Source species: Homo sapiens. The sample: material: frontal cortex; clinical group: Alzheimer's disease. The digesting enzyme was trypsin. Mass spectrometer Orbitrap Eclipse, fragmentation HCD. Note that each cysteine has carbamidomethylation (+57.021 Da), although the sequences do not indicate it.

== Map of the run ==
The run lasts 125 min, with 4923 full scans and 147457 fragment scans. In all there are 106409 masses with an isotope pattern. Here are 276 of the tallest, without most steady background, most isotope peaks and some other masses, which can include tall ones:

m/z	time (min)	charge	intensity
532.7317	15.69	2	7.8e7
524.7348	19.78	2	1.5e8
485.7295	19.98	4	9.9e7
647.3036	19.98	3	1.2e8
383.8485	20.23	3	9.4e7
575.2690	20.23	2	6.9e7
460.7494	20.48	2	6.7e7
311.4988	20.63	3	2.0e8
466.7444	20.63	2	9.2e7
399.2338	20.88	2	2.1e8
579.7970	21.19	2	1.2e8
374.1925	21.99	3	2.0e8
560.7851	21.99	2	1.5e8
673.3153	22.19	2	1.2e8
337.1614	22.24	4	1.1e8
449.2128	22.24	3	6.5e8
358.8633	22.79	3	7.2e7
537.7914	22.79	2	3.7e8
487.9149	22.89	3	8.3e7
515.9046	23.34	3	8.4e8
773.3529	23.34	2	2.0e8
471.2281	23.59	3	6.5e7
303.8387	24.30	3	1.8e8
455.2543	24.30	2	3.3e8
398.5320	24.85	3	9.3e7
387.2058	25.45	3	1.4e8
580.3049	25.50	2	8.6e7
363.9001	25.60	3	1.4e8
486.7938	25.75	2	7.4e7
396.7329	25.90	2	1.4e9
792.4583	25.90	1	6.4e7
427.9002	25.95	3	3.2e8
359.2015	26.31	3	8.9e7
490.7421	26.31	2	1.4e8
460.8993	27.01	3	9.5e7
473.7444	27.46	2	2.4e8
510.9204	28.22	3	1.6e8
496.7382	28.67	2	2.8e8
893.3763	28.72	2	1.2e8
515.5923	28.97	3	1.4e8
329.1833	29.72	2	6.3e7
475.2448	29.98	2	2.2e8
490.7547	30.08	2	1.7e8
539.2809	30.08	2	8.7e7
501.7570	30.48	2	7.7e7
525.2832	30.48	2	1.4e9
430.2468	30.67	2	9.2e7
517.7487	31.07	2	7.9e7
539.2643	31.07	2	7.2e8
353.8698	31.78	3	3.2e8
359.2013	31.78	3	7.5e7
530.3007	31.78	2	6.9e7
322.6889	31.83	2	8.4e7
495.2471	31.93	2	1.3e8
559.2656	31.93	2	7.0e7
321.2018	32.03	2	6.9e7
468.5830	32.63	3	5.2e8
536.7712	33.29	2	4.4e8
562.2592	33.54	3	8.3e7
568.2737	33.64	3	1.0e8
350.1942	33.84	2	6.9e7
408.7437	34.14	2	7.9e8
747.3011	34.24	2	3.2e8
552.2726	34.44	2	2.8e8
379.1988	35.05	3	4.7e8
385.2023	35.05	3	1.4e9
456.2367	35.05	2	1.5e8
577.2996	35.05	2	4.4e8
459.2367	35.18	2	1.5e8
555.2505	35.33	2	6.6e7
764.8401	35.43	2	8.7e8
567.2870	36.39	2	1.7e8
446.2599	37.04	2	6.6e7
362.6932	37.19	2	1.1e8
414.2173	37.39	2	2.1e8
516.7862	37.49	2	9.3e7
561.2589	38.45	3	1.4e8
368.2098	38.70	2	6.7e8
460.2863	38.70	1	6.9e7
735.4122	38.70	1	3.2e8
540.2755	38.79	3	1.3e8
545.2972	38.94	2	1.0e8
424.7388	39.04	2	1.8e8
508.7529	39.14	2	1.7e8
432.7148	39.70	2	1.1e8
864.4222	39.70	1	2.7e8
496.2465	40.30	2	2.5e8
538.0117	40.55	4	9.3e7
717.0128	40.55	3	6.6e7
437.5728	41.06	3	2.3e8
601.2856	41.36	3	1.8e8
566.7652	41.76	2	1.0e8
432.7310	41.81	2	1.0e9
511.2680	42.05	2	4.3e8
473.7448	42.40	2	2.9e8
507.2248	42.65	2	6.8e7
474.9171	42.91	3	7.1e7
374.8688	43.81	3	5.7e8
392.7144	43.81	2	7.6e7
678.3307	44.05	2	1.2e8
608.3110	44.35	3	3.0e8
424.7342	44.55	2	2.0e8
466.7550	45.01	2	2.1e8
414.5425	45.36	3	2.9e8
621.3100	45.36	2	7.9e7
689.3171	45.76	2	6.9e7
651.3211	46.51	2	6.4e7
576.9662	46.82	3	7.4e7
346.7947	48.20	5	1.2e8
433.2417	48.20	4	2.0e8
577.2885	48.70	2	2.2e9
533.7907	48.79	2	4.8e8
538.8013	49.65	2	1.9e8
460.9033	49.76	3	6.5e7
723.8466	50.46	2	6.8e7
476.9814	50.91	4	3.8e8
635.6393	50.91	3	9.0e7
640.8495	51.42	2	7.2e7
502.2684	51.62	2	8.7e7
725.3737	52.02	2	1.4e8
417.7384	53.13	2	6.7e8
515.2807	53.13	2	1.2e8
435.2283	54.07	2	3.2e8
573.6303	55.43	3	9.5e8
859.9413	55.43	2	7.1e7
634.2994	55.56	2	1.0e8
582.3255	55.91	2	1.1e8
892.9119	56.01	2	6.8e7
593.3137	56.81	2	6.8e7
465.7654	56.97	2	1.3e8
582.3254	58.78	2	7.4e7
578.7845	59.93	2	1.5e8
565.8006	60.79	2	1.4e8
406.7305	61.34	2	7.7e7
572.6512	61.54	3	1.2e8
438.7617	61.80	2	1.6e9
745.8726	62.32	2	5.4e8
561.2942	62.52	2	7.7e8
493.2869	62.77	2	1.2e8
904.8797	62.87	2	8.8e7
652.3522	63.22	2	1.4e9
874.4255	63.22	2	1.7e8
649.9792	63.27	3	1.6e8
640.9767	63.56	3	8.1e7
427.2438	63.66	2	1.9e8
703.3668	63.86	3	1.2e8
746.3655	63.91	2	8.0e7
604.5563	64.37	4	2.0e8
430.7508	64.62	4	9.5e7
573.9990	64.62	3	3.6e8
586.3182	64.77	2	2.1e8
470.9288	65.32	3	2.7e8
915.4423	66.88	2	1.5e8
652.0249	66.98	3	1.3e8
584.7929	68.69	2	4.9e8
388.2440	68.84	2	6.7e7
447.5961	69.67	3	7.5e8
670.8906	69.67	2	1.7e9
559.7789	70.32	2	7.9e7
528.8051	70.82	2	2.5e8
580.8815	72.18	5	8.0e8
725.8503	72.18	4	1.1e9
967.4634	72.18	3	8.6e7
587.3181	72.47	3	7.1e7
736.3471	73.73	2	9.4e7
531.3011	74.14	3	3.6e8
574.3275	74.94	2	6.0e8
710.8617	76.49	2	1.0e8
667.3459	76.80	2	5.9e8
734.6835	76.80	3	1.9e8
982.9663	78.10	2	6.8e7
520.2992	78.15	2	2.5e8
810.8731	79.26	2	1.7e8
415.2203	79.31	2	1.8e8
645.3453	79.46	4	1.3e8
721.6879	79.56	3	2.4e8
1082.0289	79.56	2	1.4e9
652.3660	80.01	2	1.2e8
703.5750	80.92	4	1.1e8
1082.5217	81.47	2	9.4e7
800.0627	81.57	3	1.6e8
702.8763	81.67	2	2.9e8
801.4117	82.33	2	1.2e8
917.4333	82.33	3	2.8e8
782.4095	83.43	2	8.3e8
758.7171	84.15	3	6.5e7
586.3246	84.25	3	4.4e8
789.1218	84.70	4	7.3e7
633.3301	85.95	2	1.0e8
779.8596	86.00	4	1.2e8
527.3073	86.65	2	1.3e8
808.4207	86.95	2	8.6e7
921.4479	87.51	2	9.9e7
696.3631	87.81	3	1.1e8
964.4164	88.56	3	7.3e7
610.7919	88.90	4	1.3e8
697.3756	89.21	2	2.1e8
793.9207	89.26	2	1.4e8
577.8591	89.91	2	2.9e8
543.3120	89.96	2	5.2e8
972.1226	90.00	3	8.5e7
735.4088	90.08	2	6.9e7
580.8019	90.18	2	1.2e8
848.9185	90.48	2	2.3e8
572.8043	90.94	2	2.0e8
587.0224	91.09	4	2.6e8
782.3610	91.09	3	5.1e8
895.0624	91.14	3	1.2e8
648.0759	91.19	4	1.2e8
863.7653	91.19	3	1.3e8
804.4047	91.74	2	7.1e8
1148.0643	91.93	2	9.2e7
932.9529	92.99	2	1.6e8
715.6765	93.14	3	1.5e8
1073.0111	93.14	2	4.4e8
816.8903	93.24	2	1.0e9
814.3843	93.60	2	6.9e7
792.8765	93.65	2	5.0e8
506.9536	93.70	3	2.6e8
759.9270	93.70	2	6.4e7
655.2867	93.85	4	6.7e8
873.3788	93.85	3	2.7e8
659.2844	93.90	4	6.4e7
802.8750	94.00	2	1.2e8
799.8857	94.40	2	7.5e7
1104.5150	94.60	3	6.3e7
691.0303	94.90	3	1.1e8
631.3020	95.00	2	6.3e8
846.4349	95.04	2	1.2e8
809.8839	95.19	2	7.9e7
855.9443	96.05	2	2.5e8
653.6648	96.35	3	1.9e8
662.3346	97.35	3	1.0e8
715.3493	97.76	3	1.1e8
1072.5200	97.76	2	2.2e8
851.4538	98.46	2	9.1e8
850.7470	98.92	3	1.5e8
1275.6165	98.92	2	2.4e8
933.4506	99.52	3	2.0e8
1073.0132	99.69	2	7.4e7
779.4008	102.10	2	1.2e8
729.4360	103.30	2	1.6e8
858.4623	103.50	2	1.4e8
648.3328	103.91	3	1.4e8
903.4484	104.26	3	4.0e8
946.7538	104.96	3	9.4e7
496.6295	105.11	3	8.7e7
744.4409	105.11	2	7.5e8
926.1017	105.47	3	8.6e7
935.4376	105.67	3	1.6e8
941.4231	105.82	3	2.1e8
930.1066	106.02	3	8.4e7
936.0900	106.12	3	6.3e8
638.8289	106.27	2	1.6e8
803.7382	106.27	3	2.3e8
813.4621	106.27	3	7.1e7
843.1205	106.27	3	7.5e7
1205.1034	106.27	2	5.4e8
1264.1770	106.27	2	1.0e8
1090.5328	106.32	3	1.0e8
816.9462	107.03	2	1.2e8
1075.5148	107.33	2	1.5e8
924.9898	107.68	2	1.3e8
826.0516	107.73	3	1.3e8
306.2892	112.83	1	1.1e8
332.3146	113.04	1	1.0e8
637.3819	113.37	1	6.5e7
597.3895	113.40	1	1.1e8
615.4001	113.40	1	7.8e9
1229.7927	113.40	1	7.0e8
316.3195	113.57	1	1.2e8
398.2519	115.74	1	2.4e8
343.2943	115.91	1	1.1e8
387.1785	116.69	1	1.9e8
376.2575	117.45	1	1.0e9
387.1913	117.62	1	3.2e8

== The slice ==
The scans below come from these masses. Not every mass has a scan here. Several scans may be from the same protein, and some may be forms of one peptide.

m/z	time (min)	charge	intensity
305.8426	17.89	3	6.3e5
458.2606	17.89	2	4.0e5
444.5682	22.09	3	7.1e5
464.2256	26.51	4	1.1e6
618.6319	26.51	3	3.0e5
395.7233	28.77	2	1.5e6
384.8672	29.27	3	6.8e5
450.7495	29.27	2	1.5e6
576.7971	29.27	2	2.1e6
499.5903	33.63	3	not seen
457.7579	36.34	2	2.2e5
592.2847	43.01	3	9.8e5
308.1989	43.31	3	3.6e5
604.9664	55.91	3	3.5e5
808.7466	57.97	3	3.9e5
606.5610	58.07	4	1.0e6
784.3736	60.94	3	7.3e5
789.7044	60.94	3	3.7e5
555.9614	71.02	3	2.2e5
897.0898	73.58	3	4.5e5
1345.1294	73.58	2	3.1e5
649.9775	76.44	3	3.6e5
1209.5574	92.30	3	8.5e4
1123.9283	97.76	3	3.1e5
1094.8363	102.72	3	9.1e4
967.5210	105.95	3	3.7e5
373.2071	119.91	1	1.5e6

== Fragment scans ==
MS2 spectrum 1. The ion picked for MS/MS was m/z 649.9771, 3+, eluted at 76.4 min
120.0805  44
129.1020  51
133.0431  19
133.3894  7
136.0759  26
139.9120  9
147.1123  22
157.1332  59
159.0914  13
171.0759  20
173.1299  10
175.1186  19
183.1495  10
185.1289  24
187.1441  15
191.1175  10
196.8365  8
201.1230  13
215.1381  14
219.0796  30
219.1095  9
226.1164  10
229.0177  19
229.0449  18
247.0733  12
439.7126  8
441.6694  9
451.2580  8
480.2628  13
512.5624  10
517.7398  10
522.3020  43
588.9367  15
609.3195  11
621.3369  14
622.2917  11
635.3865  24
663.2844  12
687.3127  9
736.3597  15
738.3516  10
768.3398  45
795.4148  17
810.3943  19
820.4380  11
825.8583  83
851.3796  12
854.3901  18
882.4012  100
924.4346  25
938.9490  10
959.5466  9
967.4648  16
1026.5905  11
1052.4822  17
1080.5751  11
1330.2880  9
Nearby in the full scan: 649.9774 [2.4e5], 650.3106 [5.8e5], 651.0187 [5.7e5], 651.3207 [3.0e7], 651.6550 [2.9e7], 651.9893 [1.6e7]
Marked peaks:
175.1186 y1
621.3369 y5
736.3597 y6
851.3796 y7
768.3398 y12²⁺
825.8583 y13²⁺
882.4012 y14²⁺
938.9490 y15²⁺
185.1289 b2
157.1332 a2
120.0805 immonium F
Possible identities: {"ALLDFERHDDDELGFR": "99%"}

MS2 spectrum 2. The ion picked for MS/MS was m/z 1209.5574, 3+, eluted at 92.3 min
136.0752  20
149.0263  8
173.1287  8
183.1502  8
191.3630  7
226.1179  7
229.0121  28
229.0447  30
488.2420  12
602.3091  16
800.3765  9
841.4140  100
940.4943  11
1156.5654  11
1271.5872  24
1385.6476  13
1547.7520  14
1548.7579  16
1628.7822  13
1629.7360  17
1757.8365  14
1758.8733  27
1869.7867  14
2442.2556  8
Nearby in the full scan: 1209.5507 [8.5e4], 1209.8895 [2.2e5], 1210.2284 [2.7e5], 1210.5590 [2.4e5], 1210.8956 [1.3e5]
Marked peaks:
488.2420 y4
841.4140 y7
940.4943 y8
1156.5654 y10
1271.5872 y11
1547.7520 y13
1757.8365 y15
1869.7867 b17
226.1179 int. PQ
136.0752 immonium Y
1548.7579 y13 M+1
Possible identities: {"ESKEQQEDSSATSFSDLPLYLDDTVPQQSPER": "60%"}

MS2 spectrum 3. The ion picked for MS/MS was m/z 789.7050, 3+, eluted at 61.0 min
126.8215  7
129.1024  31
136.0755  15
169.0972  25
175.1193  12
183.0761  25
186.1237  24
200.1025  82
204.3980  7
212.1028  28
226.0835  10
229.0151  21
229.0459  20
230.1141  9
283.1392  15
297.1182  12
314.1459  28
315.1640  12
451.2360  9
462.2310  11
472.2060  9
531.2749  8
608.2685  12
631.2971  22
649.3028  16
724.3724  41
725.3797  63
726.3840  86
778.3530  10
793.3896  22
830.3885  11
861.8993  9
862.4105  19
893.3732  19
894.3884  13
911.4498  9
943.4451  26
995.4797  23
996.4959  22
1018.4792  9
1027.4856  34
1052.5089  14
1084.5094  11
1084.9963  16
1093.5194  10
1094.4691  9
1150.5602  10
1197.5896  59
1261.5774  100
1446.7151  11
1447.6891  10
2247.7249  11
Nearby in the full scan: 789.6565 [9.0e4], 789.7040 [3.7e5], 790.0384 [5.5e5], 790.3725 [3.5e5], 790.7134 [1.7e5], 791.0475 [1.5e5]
Marked peaks:
175.1193 y1
649.3028 y7
778.3530 y8
893.3732 y9
1261.5774 y13
631.2971 y13²⁺
1446.7151 y15
861.8993 y17²⁺
943.4451 y18²⁺
1027.4856 y20²⁺
1084.5094 y21²⁺
200.1025 b2
314.1459 b3
1197.5896 y13-CH4SO
1018.4792 y20-H2O²⁺
1052.5089 y21-CH4SO²⁺
183.0761 b2-NH3
297.1182 b3-NH3
283.1392 int. NPA
315.1640 int. EGK
462.2310 int. FEGK
608.2685 int. PAYFE
136.0755 immonium Y
Possible identities: {"AQNPAYFEGKPASLDEGAM(ox)AGAR": "90%"}

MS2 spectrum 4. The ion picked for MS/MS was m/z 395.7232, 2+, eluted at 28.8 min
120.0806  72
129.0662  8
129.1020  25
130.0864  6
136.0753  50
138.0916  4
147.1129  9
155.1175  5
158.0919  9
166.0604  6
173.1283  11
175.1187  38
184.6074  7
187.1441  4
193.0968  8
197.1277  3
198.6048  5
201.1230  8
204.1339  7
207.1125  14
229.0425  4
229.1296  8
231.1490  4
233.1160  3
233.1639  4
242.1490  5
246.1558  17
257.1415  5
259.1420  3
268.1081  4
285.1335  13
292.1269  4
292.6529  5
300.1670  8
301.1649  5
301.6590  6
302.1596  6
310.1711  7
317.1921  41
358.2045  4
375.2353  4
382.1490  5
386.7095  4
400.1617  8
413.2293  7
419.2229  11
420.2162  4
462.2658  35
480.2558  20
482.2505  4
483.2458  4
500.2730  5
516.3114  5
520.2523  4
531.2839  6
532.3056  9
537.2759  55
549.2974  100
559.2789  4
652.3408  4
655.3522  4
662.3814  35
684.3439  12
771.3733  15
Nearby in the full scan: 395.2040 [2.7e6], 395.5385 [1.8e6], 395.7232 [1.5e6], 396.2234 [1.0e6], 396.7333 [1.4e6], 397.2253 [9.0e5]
Marked peaks:
175.1187 y1
375.2353 y3
462.2658 y4
549.2974 y5
662.3814 y6
129.0662 b2
242.1490 b3
158.0919 y1-NH3
358.2045 y3-NH3
531.2839 y5-H2O
Possible identities: {"GALSSSLR": "99%"}
Probable co-eluting peptide: KFHSFGYAAR [z=3] - y2 246.1558, y3 317.1921, b3 413.2293, y4 480.2558, y5 537.2759, y6 684.3439, y7 771.3733

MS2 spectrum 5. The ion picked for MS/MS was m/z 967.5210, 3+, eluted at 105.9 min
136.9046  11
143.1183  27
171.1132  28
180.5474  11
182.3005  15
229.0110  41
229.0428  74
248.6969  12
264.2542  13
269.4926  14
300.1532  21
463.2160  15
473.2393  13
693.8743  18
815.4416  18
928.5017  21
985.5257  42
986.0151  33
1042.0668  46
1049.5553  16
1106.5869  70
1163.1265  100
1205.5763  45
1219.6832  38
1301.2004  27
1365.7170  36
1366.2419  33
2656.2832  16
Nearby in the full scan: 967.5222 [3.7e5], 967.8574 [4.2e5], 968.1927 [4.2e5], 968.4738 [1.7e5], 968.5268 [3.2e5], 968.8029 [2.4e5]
Marked peaks:
693.8743 y11²⁺
928.5017 y15²⁺
985.5257 y16²⁺
1042.0668 y17²⁺
1106.5869 y18²⁺
1163.1265 y19²⁺
1219.6832 y20²⁺
1301.2004 y21²⁺
1365.7170 y22²⁺
171.1132 b2
300.1532 b3
463.2160 b4
143.1183 a2
Possible identities: {"AVEYLLELNNIIESQQQLLETQRR": "90%"}

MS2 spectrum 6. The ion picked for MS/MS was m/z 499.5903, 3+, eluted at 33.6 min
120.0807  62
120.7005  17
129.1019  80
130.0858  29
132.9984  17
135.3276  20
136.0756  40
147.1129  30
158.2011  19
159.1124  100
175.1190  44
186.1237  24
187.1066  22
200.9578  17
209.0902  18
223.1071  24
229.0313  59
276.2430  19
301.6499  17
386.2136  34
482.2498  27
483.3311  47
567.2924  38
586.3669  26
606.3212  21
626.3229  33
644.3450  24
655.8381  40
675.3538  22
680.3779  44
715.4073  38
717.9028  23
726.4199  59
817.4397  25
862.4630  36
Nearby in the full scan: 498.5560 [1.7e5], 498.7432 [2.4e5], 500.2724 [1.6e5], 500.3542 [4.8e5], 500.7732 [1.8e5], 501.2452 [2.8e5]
Marked peaks:
175.1190 y1
567.2924 y5
680.3779 y6
817.4397 y7
655.8381 y11²⁺
187.1066 b2
159.1124 a2
136.0756 immonium Y
Possible identities: {"SVLENHHLSAAYR": "90%"}

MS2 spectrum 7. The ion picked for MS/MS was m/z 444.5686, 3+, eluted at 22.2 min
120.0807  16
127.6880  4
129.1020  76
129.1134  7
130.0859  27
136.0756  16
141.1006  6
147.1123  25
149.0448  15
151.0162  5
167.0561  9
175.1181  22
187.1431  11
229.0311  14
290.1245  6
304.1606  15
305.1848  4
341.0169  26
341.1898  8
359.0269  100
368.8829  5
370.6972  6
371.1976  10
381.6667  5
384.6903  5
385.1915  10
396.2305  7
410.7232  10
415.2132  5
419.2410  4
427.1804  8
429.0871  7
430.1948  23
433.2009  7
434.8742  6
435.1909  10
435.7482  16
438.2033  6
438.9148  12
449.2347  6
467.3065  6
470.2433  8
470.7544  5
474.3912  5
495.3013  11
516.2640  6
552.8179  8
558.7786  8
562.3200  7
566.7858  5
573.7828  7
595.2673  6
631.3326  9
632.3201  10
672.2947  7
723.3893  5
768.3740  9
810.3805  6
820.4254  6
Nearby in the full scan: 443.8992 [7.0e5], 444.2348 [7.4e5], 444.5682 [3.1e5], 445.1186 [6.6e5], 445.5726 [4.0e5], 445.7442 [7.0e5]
Marked peaks: none
Possible identities: no confident match

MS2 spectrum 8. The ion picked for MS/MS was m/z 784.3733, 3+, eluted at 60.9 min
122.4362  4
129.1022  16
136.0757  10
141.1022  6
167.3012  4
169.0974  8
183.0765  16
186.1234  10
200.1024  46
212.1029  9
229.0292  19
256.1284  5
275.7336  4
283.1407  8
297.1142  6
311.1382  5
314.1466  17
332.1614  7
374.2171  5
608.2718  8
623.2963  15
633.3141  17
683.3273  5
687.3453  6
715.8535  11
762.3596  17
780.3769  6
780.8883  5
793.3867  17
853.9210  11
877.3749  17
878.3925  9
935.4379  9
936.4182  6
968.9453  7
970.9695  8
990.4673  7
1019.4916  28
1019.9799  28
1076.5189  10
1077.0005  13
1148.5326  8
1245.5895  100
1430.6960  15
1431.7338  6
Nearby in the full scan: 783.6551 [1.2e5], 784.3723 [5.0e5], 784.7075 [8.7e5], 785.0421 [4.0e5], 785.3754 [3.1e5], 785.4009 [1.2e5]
Against scan 3, this peptide measures about 16.00 Da lighter. The peaks in common include scan 3's b2 and b3. Shifted by that mass, divided by the ion's charge: that scan's y7 to 633.3141, y8 to 762.3596, y9 to 877.3749, y13 to 1245.5895, y13²⁺ to 623.2963.
Marked peaks:
374.2171 y4
633.3141 y7
762.3596 y8
877.3749 y9
990.4673 y10
1148.5326 y12
1245.5895 y13
623.2963 y13²⁺
687.3453 y14²⁺
1430.6960 y15
715.8535 y15²⁺
780.3769 y16²⁺
853.9210 y17²⁺
935.4379 y18²⁺
970.9695 y19²⁺
1019.4916 y20²⁺
1076.5189 y21²⁺
200.1024 b2
314.1466 b3
183.0765 b2-NH3
297.1142 b3-NH3
141.1022 int. PA-CO
169.0974 int. PA
186.1234 int. GK
212.1029 int. NP
256.1284 int. PAS
283.1407 int. NPA
311.1382 int. YF
332.1614 int. PAY
608.2718 int. PAYFE
136.0757 immonium Y
Possible identities: {"AQNPAYFEGKPASLDEGAMAGAR": "99%"}

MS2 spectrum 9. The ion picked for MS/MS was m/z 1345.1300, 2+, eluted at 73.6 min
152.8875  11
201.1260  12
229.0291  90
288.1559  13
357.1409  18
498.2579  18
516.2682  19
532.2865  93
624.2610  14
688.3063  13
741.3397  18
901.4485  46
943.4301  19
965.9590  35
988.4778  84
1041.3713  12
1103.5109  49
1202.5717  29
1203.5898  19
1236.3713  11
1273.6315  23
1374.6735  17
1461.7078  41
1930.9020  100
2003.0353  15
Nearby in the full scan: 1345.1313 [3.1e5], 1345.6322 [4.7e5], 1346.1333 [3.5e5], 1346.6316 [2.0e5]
Marked peaks:
532.2865 y4
901.4485 y8
988.4778 y9
1103.5109 y10
1202.5717 y11
1273.6315 y12
1374.6735 y13
1461.7078 y14
1930.9020 y19
965.9590 y19²⁺
201.1260 b2
288.1559 b3
516.2682 b5
688.3063 b7
498.2579 b5-H2O
741.3397 b8-H2O
357.1409 int. PGSD
Possible identities: {"TVSVEGDAPGSDLSTAVDSPGSQPPYR": "99%"}

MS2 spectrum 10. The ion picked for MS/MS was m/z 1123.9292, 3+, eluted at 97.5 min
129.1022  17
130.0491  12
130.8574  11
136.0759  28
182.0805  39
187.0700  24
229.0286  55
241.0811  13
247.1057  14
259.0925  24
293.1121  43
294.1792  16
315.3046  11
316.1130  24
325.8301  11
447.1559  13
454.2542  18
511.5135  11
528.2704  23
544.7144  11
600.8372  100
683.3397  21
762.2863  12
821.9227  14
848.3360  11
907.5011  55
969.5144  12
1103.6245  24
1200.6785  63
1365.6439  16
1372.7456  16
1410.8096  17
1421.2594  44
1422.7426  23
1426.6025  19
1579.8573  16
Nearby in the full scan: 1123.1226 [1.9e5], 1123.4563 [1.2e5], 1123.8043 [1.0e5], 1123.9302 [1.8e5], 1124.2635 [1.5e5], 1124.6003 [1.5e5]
Marked peaks:
907.5011 y9
454.2542 y9²⁺
1103.6245 y11
1200.6785 y12
600.8372 y12²⁺
1410.8096 y14
1372.7456 y26²⁺
1421.2594 y27²⁺
528.2704 b5
294.1792 int. PPV
Possible identities: {"LPSTEPPPQGRPEFWAPAPLPPVPPPVPSGTR isolated at M+1": "60%"}

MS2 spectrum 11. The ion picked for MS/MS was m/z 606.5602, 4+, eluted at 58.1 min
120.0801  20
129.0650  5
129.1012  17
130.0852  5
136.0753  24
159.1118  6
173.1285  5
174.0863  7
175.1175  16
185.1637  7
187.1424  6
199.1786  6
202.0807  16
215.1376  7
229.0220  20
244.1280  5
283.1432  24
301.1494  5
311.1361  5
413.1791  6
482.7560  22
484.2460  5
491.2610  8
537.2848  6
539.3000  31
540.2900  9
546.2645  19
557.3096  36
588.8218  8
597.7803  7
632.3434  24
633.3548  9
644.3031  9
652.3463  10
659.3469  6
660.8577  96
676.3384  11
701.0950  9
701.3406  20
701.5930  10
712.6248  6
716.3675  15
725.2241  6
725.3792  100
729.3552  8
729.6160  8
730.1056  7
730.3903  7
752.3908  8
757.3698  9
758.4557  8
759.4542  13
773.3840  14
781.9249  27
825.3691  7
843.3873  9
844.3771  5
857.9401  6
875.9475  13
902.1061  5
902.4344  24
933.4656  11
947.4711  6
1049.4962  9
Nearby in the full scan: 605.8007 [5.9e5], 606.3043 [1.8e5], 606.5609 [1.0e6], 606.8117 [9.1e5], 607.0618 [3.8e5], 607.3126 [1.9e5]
Marked peaks:
175.1175 y1
537.2848 y4
482.7560 y8²⁺
539.3000 y9²⁺
588.8218 y10²⁺
632.3434 y11²⁺
660.8577 y12²⁺
725.3792 y13²⁺
781.9249 y14²⁺
875.9475 y16²⁺
933.4656 y17²⁺
202.0807 b2
301.1494 b3
947.4711 y8-NH3
652.3463 y12-NH3²⁺
716.3675 y13-H2O²⁺
283.1432 b3-H2O
843.3873 b9-H2O
844.3771 b9-NH3
174.0863 a2
187.1424 int. TI-CO
215.1376 int. TI
244.1280 int. SVG
Possible identities: {"NSVGSLDSTIEGSVISSPRPHQR": "99%"}

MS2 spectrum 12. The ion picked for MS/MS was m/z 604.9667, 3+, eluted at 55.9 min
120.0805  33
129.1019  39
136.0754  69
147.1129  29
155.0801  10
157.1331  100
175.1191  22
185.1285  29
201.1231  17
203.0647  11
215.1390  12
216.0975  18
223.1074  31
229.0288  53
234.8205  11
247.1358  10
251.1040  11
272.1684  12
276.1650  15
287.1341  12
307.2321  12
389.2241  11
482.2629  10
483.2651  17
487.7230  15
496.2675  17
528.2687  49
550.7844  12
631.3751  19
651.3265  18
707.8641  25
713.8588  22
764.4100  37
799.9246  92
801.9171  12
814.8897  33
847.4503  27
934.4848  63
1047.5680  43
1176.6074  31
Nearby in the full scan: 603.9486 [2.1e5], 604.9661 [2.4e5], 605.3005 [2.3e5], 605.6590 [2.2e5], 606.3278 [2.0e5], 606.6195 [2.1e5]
Marked peaks:
147.1129 y1
631.3751 y5
847.4503 y7
934.4848 y8
1047.5680 y9
1176.6074 y10
713.8588 y12²⁺
814.8897 y14²⁺
185.1285 b2
129.1019 y1-H2O
157.1331 a2
201.1231 int. LS
203.0647 int. SD
223.1074 int. SY-CO
251.1040 int. SY
136.0754 immonium Y
Possible identities: {"ALSDSYELSTDLQDKK": "99%"}

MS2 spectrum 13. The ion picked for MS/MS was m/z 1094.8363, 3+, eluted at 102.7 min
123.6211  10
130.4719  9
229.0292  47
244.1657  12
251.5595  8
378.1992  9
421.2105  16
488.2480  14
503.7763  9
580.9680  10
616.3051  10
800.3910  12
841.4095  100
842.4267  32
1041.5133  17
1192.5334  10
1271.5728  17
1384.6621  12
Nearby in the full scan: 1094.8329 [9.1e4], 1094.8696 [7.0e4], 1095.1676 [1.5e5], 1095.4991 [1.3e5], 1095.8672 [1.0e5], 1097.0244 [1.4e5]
Marked peaks:
488.2480 y4
616.3051 y5
841.4095 y7
421.2105 y7²⁺
1041.5133 y9
1271.5728 y11
1384.6621 y12
Possible identities: {"EQQEDSSATSFSDLPLYLDDTVPQQSPER": "60%"}

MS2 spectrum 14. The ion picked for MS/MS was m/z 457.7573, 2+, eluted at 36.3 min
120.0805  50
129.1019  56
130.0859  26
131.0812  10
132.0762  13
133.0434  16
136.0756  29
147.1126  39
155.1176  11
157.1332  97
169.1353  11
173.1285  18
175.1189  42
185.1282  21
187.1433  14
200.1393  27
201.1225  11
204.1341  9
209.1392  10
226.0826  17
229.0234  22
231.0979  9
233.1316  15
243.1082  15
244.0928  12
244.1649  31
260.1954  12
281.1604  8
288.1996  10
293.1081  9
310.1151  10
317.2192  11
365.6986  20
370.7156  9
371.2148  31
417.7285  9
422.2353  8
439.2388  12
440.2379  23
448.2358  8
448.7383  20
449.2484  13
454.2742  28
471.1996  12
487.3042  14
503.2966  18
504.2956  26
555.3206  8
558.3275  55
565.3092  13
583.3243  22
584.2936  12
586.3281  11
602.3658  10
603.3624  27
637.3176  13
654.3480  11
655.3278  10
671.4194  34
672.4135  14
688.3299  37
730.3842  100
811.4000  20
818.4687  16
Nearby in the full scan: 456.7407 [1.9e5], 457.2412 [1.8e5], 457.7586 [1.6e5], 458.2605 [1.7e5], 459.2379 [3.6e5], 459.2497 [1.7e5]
Marked peaks:
147.1126 y1
260.1954 y2
317.2192 y3
454.2742 y4
583.3243 y5
730.3842 y6
365.6986 y6²⁺
422.2353 y7²⁺
185.1282 b2
655.3278 b6
129.1019 y1-H2O
130.0859 y1-NH3
565.3092 y5-H2O
637.3176 b6-H2O
157.1332 a2
449.2484 p-NH3²⁺
471.1996 int. FEHG
120.0805 immonium F
Possible identities: {"ALFEHGLK": "99%"}

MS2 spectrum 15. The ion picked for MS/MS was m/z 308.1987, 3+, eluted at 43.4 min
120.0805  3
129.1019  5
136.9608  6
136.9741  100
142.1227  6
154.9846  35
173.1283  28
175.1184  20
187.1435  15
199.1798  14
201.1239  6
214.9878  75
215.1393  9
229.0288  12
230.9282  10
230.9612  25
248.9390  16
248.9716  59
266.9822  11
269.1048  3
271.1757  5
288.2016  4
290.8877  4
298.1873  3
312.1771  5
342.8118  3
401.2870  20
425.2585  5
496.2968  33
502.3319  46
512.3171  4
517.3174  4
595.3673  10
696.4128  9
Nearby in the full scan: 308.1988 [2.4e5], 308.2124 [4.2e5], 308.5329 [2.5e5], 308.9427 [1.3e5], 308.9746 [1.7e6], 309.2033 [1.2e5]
Marked peaks:
175.1184 y1
312.1771 y2
425.2585 y3
496.2968 y4
595.3673 y5
298.1873 y5²⁺
696.4128 y6
199.1798 a2
Possible identities: {"LITVALHR": "99%"}

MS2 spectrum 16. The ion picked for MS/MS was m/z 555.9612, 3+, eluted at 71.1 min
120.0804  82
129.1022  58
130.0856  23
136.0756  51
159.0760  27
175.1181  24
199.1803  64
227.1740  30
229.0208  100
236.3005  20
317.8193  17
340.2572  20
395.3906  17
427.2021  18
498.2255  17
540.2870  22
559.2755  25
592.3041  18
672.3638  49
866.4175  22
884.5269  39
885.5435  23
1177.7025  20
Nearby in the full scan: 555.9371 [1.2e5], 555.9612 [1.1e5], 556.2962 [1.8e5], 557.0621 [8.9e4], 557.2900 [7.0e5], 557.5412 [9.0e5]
Marked peaks: none
Possible identities: none found

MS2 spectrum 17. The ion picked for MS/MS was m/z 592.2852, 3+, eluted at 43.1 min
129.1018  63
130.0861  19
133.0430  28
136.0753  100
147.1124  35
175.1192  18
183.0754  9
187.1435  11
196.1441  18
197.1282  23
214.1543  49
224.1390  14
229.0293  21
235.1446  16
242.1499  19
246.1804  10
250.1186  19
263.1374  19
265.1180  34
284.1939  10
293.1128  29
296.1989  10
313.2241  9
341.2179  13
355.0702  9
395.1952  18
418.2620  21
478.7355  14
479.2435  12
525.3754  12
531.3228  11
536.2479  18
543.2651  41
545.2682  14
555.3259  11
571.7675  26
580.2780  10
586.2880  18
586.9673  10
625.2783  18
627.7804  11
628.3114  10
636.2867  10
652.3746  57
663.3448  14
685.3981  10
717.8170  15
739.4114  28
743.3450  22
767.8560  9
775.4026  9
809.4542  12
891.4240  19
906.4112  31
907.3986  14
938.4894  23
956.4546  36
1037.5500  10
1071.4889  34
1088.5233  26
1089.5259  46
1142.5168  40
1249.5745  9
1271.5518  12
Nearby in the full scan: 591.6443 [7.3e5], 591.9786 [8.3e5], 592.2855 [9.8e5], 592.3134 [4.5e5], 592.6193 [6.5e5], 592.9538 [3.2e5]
Marked peaks:
147.1124 y1
418.2620 y4
555.3259 y5
652.3746 y6
739.4114 y7
956.4546 y9
478.7355 y9²⁺
1071.4889 y10
536.2479 y10²⁺
1142.5168 y11
571.7675 y11²⁺
1271.5518 y12
636.2867 y12²⁺
717.8170 y13²⁺
242.1499 b2
341.2179 b3
129.1018 y1-H2O
130.0861 y1-NH3
627.7804 y12-NH3²⁺
224.1390 b2-H2O
214.1543 a2
313.2241 a3
586.2880 p-H2O³⁺
235.1446 int. VY-CO
263.1374 int. VY
265.1180 int. YE-CO
293.1128 int. YE
133.0430 immonium C(cam)
136.0753 immonium Y
Possible identities: {"QLVYEADGCSPHGTLK": "99%"}

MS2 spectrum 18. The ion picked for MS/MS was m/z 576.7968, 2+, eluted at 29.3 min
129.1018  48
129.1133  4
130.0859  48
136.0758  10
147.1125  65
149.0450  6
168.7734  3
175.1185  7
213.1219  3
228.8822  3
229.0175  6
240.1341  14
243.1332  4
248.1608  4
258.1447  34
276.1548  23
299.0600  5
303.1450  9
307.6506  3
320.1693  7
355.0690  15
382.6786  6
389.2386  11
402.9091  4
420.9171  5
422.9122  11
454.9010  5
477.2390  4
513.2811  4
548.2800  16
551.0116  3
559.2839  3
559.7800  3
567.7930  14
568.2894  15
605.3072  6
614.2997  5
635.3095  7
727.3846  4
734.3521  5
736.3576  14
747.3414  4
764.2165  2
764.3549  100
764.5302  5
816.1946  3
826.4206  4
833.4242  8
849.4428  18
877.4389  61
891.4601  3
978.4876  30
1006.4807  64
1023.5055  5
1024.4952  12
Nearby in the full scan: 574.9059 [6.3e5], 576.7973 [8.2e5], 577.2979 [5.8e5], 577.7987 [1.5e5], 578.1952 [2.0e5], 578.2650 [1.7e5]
Marked peaks:
147.1125 y1
276.1548 y2
389.2386 y3
605.3072 y5
734.3521 y6
833.4242 y7
320.1693 b2
548.2800 b4
635.3095 b5
764.3549 b6
382.6786 b6²⁺
877.4389 b7
1006.4807 b8
129.1018 y1-H2O
130.0859 y1-NH3
258.1447 y2-H2O
303.1450 b2-NH3
736.3576 a6
849.4428 a7
978.4876 a8
567.7930 p-H2O²⁺
568.2894 p-NH3²⁺
243.1332 int. EL
129.1133 immonium R
136.0758 immonium Y
Possible identities: {"YRVESELEK": "99%"}

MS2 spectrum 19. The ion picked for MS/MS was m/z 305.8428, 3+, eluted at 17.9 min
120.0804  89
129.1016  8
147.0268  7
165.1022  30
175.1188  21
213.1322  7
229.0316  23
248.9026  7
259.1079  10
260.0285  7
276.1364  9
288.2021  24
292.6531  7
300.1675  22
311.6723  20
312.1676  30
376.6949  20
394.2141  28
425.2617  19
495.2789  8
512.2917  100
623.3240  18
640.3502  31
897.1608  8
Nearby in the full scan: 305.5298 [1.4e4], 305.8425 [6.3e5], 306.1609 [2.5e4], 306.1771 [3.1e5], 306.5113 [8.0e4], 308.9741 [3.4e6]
Marked peaks:
175.1188 y1
288.2021 y2
425.2617 y3
213.1322 y3²⁺
512.2917 y4
640.3502 y5
394.2141 y6²⁺
623.3240 y5-NH3
311.6723 y5-H2O²⁺
312.1676 y5-NH3²⁺
300.1675 p-NH3³⁺
120.0804 immonium F
Possible identities: {"KFQSHIR": "99%"}

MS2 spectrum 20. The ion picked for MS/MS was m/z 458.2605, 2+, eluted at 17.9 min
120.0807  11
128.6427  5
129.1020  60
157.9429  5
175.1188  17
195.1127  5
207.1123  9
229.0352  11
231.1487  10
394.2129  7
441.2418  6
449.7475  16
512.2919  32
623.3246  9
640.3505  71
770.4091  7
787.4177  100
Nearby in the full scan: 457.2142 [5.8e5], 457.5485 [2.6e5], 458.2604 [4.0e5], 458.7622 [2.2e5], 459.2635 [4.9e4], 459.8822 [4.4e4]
Same neutral mass as scan 19, at another charge and at about the same time. Recurring here: scan 19's y1, y4, y5 and y6²⁺.
Marked peaks:
175.1188 y1
512.2919 y4
640.3505 y5
787.4177 y6
394.2129 y6²⁺
623.3246 y5-NH3
449.7475 p-NH3²⁺
120.0807 immonium F
Possible identities: {"KFQSHIR": "99%"}

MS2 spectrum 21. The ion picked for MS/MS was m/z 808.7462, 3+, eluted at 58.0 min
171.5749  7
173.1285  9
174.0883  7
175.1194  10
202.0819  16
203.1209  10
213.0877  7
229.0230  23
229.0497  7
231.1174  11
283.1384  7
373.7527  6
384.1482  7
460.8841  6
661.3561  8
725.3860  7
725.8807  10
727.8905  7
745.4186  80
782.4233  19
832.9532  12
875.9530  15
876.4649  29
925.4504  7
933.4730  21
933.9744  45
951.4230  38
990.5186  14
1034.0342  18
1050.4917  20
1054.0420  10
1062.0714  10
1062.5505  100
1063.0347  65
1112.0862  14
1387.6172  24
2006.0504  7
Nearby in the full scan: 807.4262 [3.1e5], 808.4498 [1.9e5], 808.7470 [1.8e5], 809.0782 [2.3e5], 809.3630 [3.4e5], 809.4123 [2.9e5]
Compared with scan 11, the neutral mass is about 1.01 Da heavier. Recurring here: scan 11's b2 and y1. Moved by the same mass, divided by the ion's charge: scan 11's y12²⁺ to 661.3561, y13²⁺ to 725.8807, y14²⁺ to 782.4233, y16²⁺ to 876.4649, y17²⁺ to 933.9744.
Marked peaks:
175.1194 y1
661.3561 y12²⁺
725.8807 y13²⁺
782.4233 y14²⁺
832.9532 y15²⁺
876.4649 y16²⁺
933.9744 y17²⁺
990.5186 y18²⁺
1034.0342 y19²⁺
1062.5505 y20²⁺
1112.0862 y21²⁺
202.0819 b2
925.4504 y17-NH3²⁺
1054.0420 y20-NH3²⁺
283.1384 b3-H2O
174.0883 a2
Possible identities: {"NSVGSLDSTIEGSVISSPRPHQ(deam)R": "75%"}

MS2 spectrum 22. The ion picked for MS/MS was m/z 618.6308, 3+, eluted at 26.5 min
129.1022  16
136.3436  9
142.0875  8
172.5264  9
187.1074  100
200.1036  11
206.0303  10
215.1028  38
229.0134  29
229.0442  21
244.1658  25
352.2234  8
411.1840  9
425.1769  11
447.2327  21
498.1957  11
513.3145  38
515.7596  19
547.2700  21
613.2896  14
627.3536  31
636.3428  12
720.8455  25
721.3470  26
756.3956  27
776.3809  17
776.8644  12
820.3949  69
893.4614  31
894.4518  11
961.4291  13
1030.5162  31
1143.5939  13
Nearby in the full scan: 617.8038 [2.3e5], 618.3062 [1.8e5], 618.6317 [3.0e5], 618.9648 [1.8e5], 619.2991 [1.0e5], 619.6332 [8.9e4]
Marked peaks:
513.3145 y5
627.3536 y6
756.3956 y7
893.4614 y8
447.2327 y8²⁺
1030.5162 y9
515.7596 y9²⁺
1143.5939 y10
720.8455 y12²⁺
820.3949 y14²⁺
547.2700 y14³⁺
215.1028 b2
961.4291 b8
187.1074 a2
200.1036 int. AQ
721.3470 y12²⁺ M+1
Possible identities: {"DVAQCHLHHENPALGR": "99%"}

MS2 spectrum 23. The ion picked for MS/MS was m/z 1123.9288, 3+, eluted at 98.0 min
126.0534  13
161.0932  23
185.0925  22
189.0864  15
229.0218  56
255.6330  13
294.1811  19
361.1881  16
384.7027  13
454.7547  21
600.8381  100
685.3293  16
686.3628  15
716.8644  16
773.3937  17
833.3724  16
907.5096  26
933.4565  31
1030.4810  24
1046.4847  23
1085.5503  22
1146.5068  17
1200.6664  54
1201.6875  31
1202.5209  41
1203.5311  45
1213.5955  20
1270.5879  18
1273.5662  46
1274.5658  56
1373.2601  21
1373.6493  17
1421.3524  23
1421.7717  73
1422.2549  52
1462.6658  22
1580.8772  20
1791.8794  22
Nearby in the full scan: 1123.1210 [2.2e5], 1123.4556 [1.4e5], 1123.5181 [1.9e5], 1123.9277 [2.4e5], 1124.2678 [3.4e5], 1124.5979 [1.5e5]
Marked peaks:
907.5096 y9
1200.6664 y12
600.8381 y12²⁺
1421.7717 y27²⁺
1791.8794 b16
1085.5503 b20²⁺
685.3293 b13-H2O²⁺
294.1811 int. PPV
Possible identities: {"LPSTEPPPQ(deam)GRPEFWAPAPLPPVPPPVPSGTR": "45%"}

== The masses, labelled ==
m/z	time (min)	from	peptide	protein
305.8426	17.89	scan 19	KFQSHIR	IQSEC2
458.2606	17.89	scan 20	KFQSHIR	IQSEC2
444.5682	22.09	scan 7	unassigned	-
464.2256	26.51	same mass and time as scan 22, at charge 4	DVAQCHLHHENPALGR	IQSEC2
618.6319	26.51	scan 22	DVAQCHLHHENPALGR	IQSEC2
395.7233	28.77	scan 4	GALSSSLR	IQSEC2
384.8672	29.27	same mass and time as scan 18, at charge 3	YRVESELEK	IQSEC2
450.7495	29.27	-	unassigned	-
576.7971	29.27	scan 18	YRVESELEK	IQSEC2
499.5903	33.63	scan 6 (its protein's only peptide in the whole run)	SVLENHHLSAAYR	PDE1C (rests on one peptide)
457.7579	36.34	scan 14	ALFEHGLK	SGSM3
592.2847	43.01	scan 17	QLVYEADGCSPHGTLK	IQSEC2
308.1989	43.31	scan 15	LITVALHR	METTL13
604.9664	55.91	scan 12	ALSDSYELSTDLQDKK	IQSEC2
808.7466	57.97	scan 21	NSVGSLDSTIEGSVISSPRPHQ(deam)R (uncertain)	IQSEC2, if the peptide is right
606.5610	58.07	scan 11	NSVGSLDSTIEGSVISSPRPHQR	IQSEC2
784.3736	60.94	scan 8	AQNPAYFEGKPASLDEGAMAGAR	IQSEC2
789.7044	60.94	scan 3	AQNPAYFEGKPASLDEGAM(ox)AGAR	IQSEC2
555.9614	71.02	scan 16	unassigned	-
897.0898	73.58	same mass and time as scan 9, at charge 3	TVSVEGDAPGSDLSTAVDSPGSQPPYR	IQSEC2
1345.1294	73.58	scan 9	TVSVEGDAPGSDLSTAVDSPGSQPPYR	IQSEC2
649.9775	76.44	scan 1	ALLDFERHDDDELGFR	SGSM3
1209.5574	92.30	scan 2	ESKEQQEDSSATSFSDLPLYLDDTVPQQSPER (uncertain)	IQSEC2, if the peptide is right
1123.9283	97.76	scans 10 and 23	LPSTEPPPQGRPEFWAPAPLPPVPPPVPSGTR isolated at M+1 (uncertain)	IQSEC2, if the peptide is right
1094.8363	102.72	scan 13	EQQEDSSATSFSDLPLYLDDTVPQQSPER (uncertain)	IQSEC2, if the peptide is right
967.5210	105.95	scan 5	AVEYLLELNNIIESQQQLLETQRR	IQSEC2
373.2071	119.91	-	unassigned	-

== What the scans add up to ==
- Scans 1 and 14: 2 peptides of Small G protein signaling modulator 3 (SGSM3, Q96HU1). These scans cover residues 487-502 and 570-577 of its 749 residues.
- Scans 3, 4, 5, 8, 9, 11, 12, 17, 18, 19, 20 and 22: 10 peptides of IQ motif and SEC7 domain-containing protein 2 (IQSEC2, Q5JU85). These scans cover residues 19-42, 153-168, 244-270, 318-333, 400-422, 618-633, 839-845, 1089-1097, 1138-1145 and 1157-1179 of its 1488 residues. Scans 2, 10, 13, 21 and 23 may belong here too.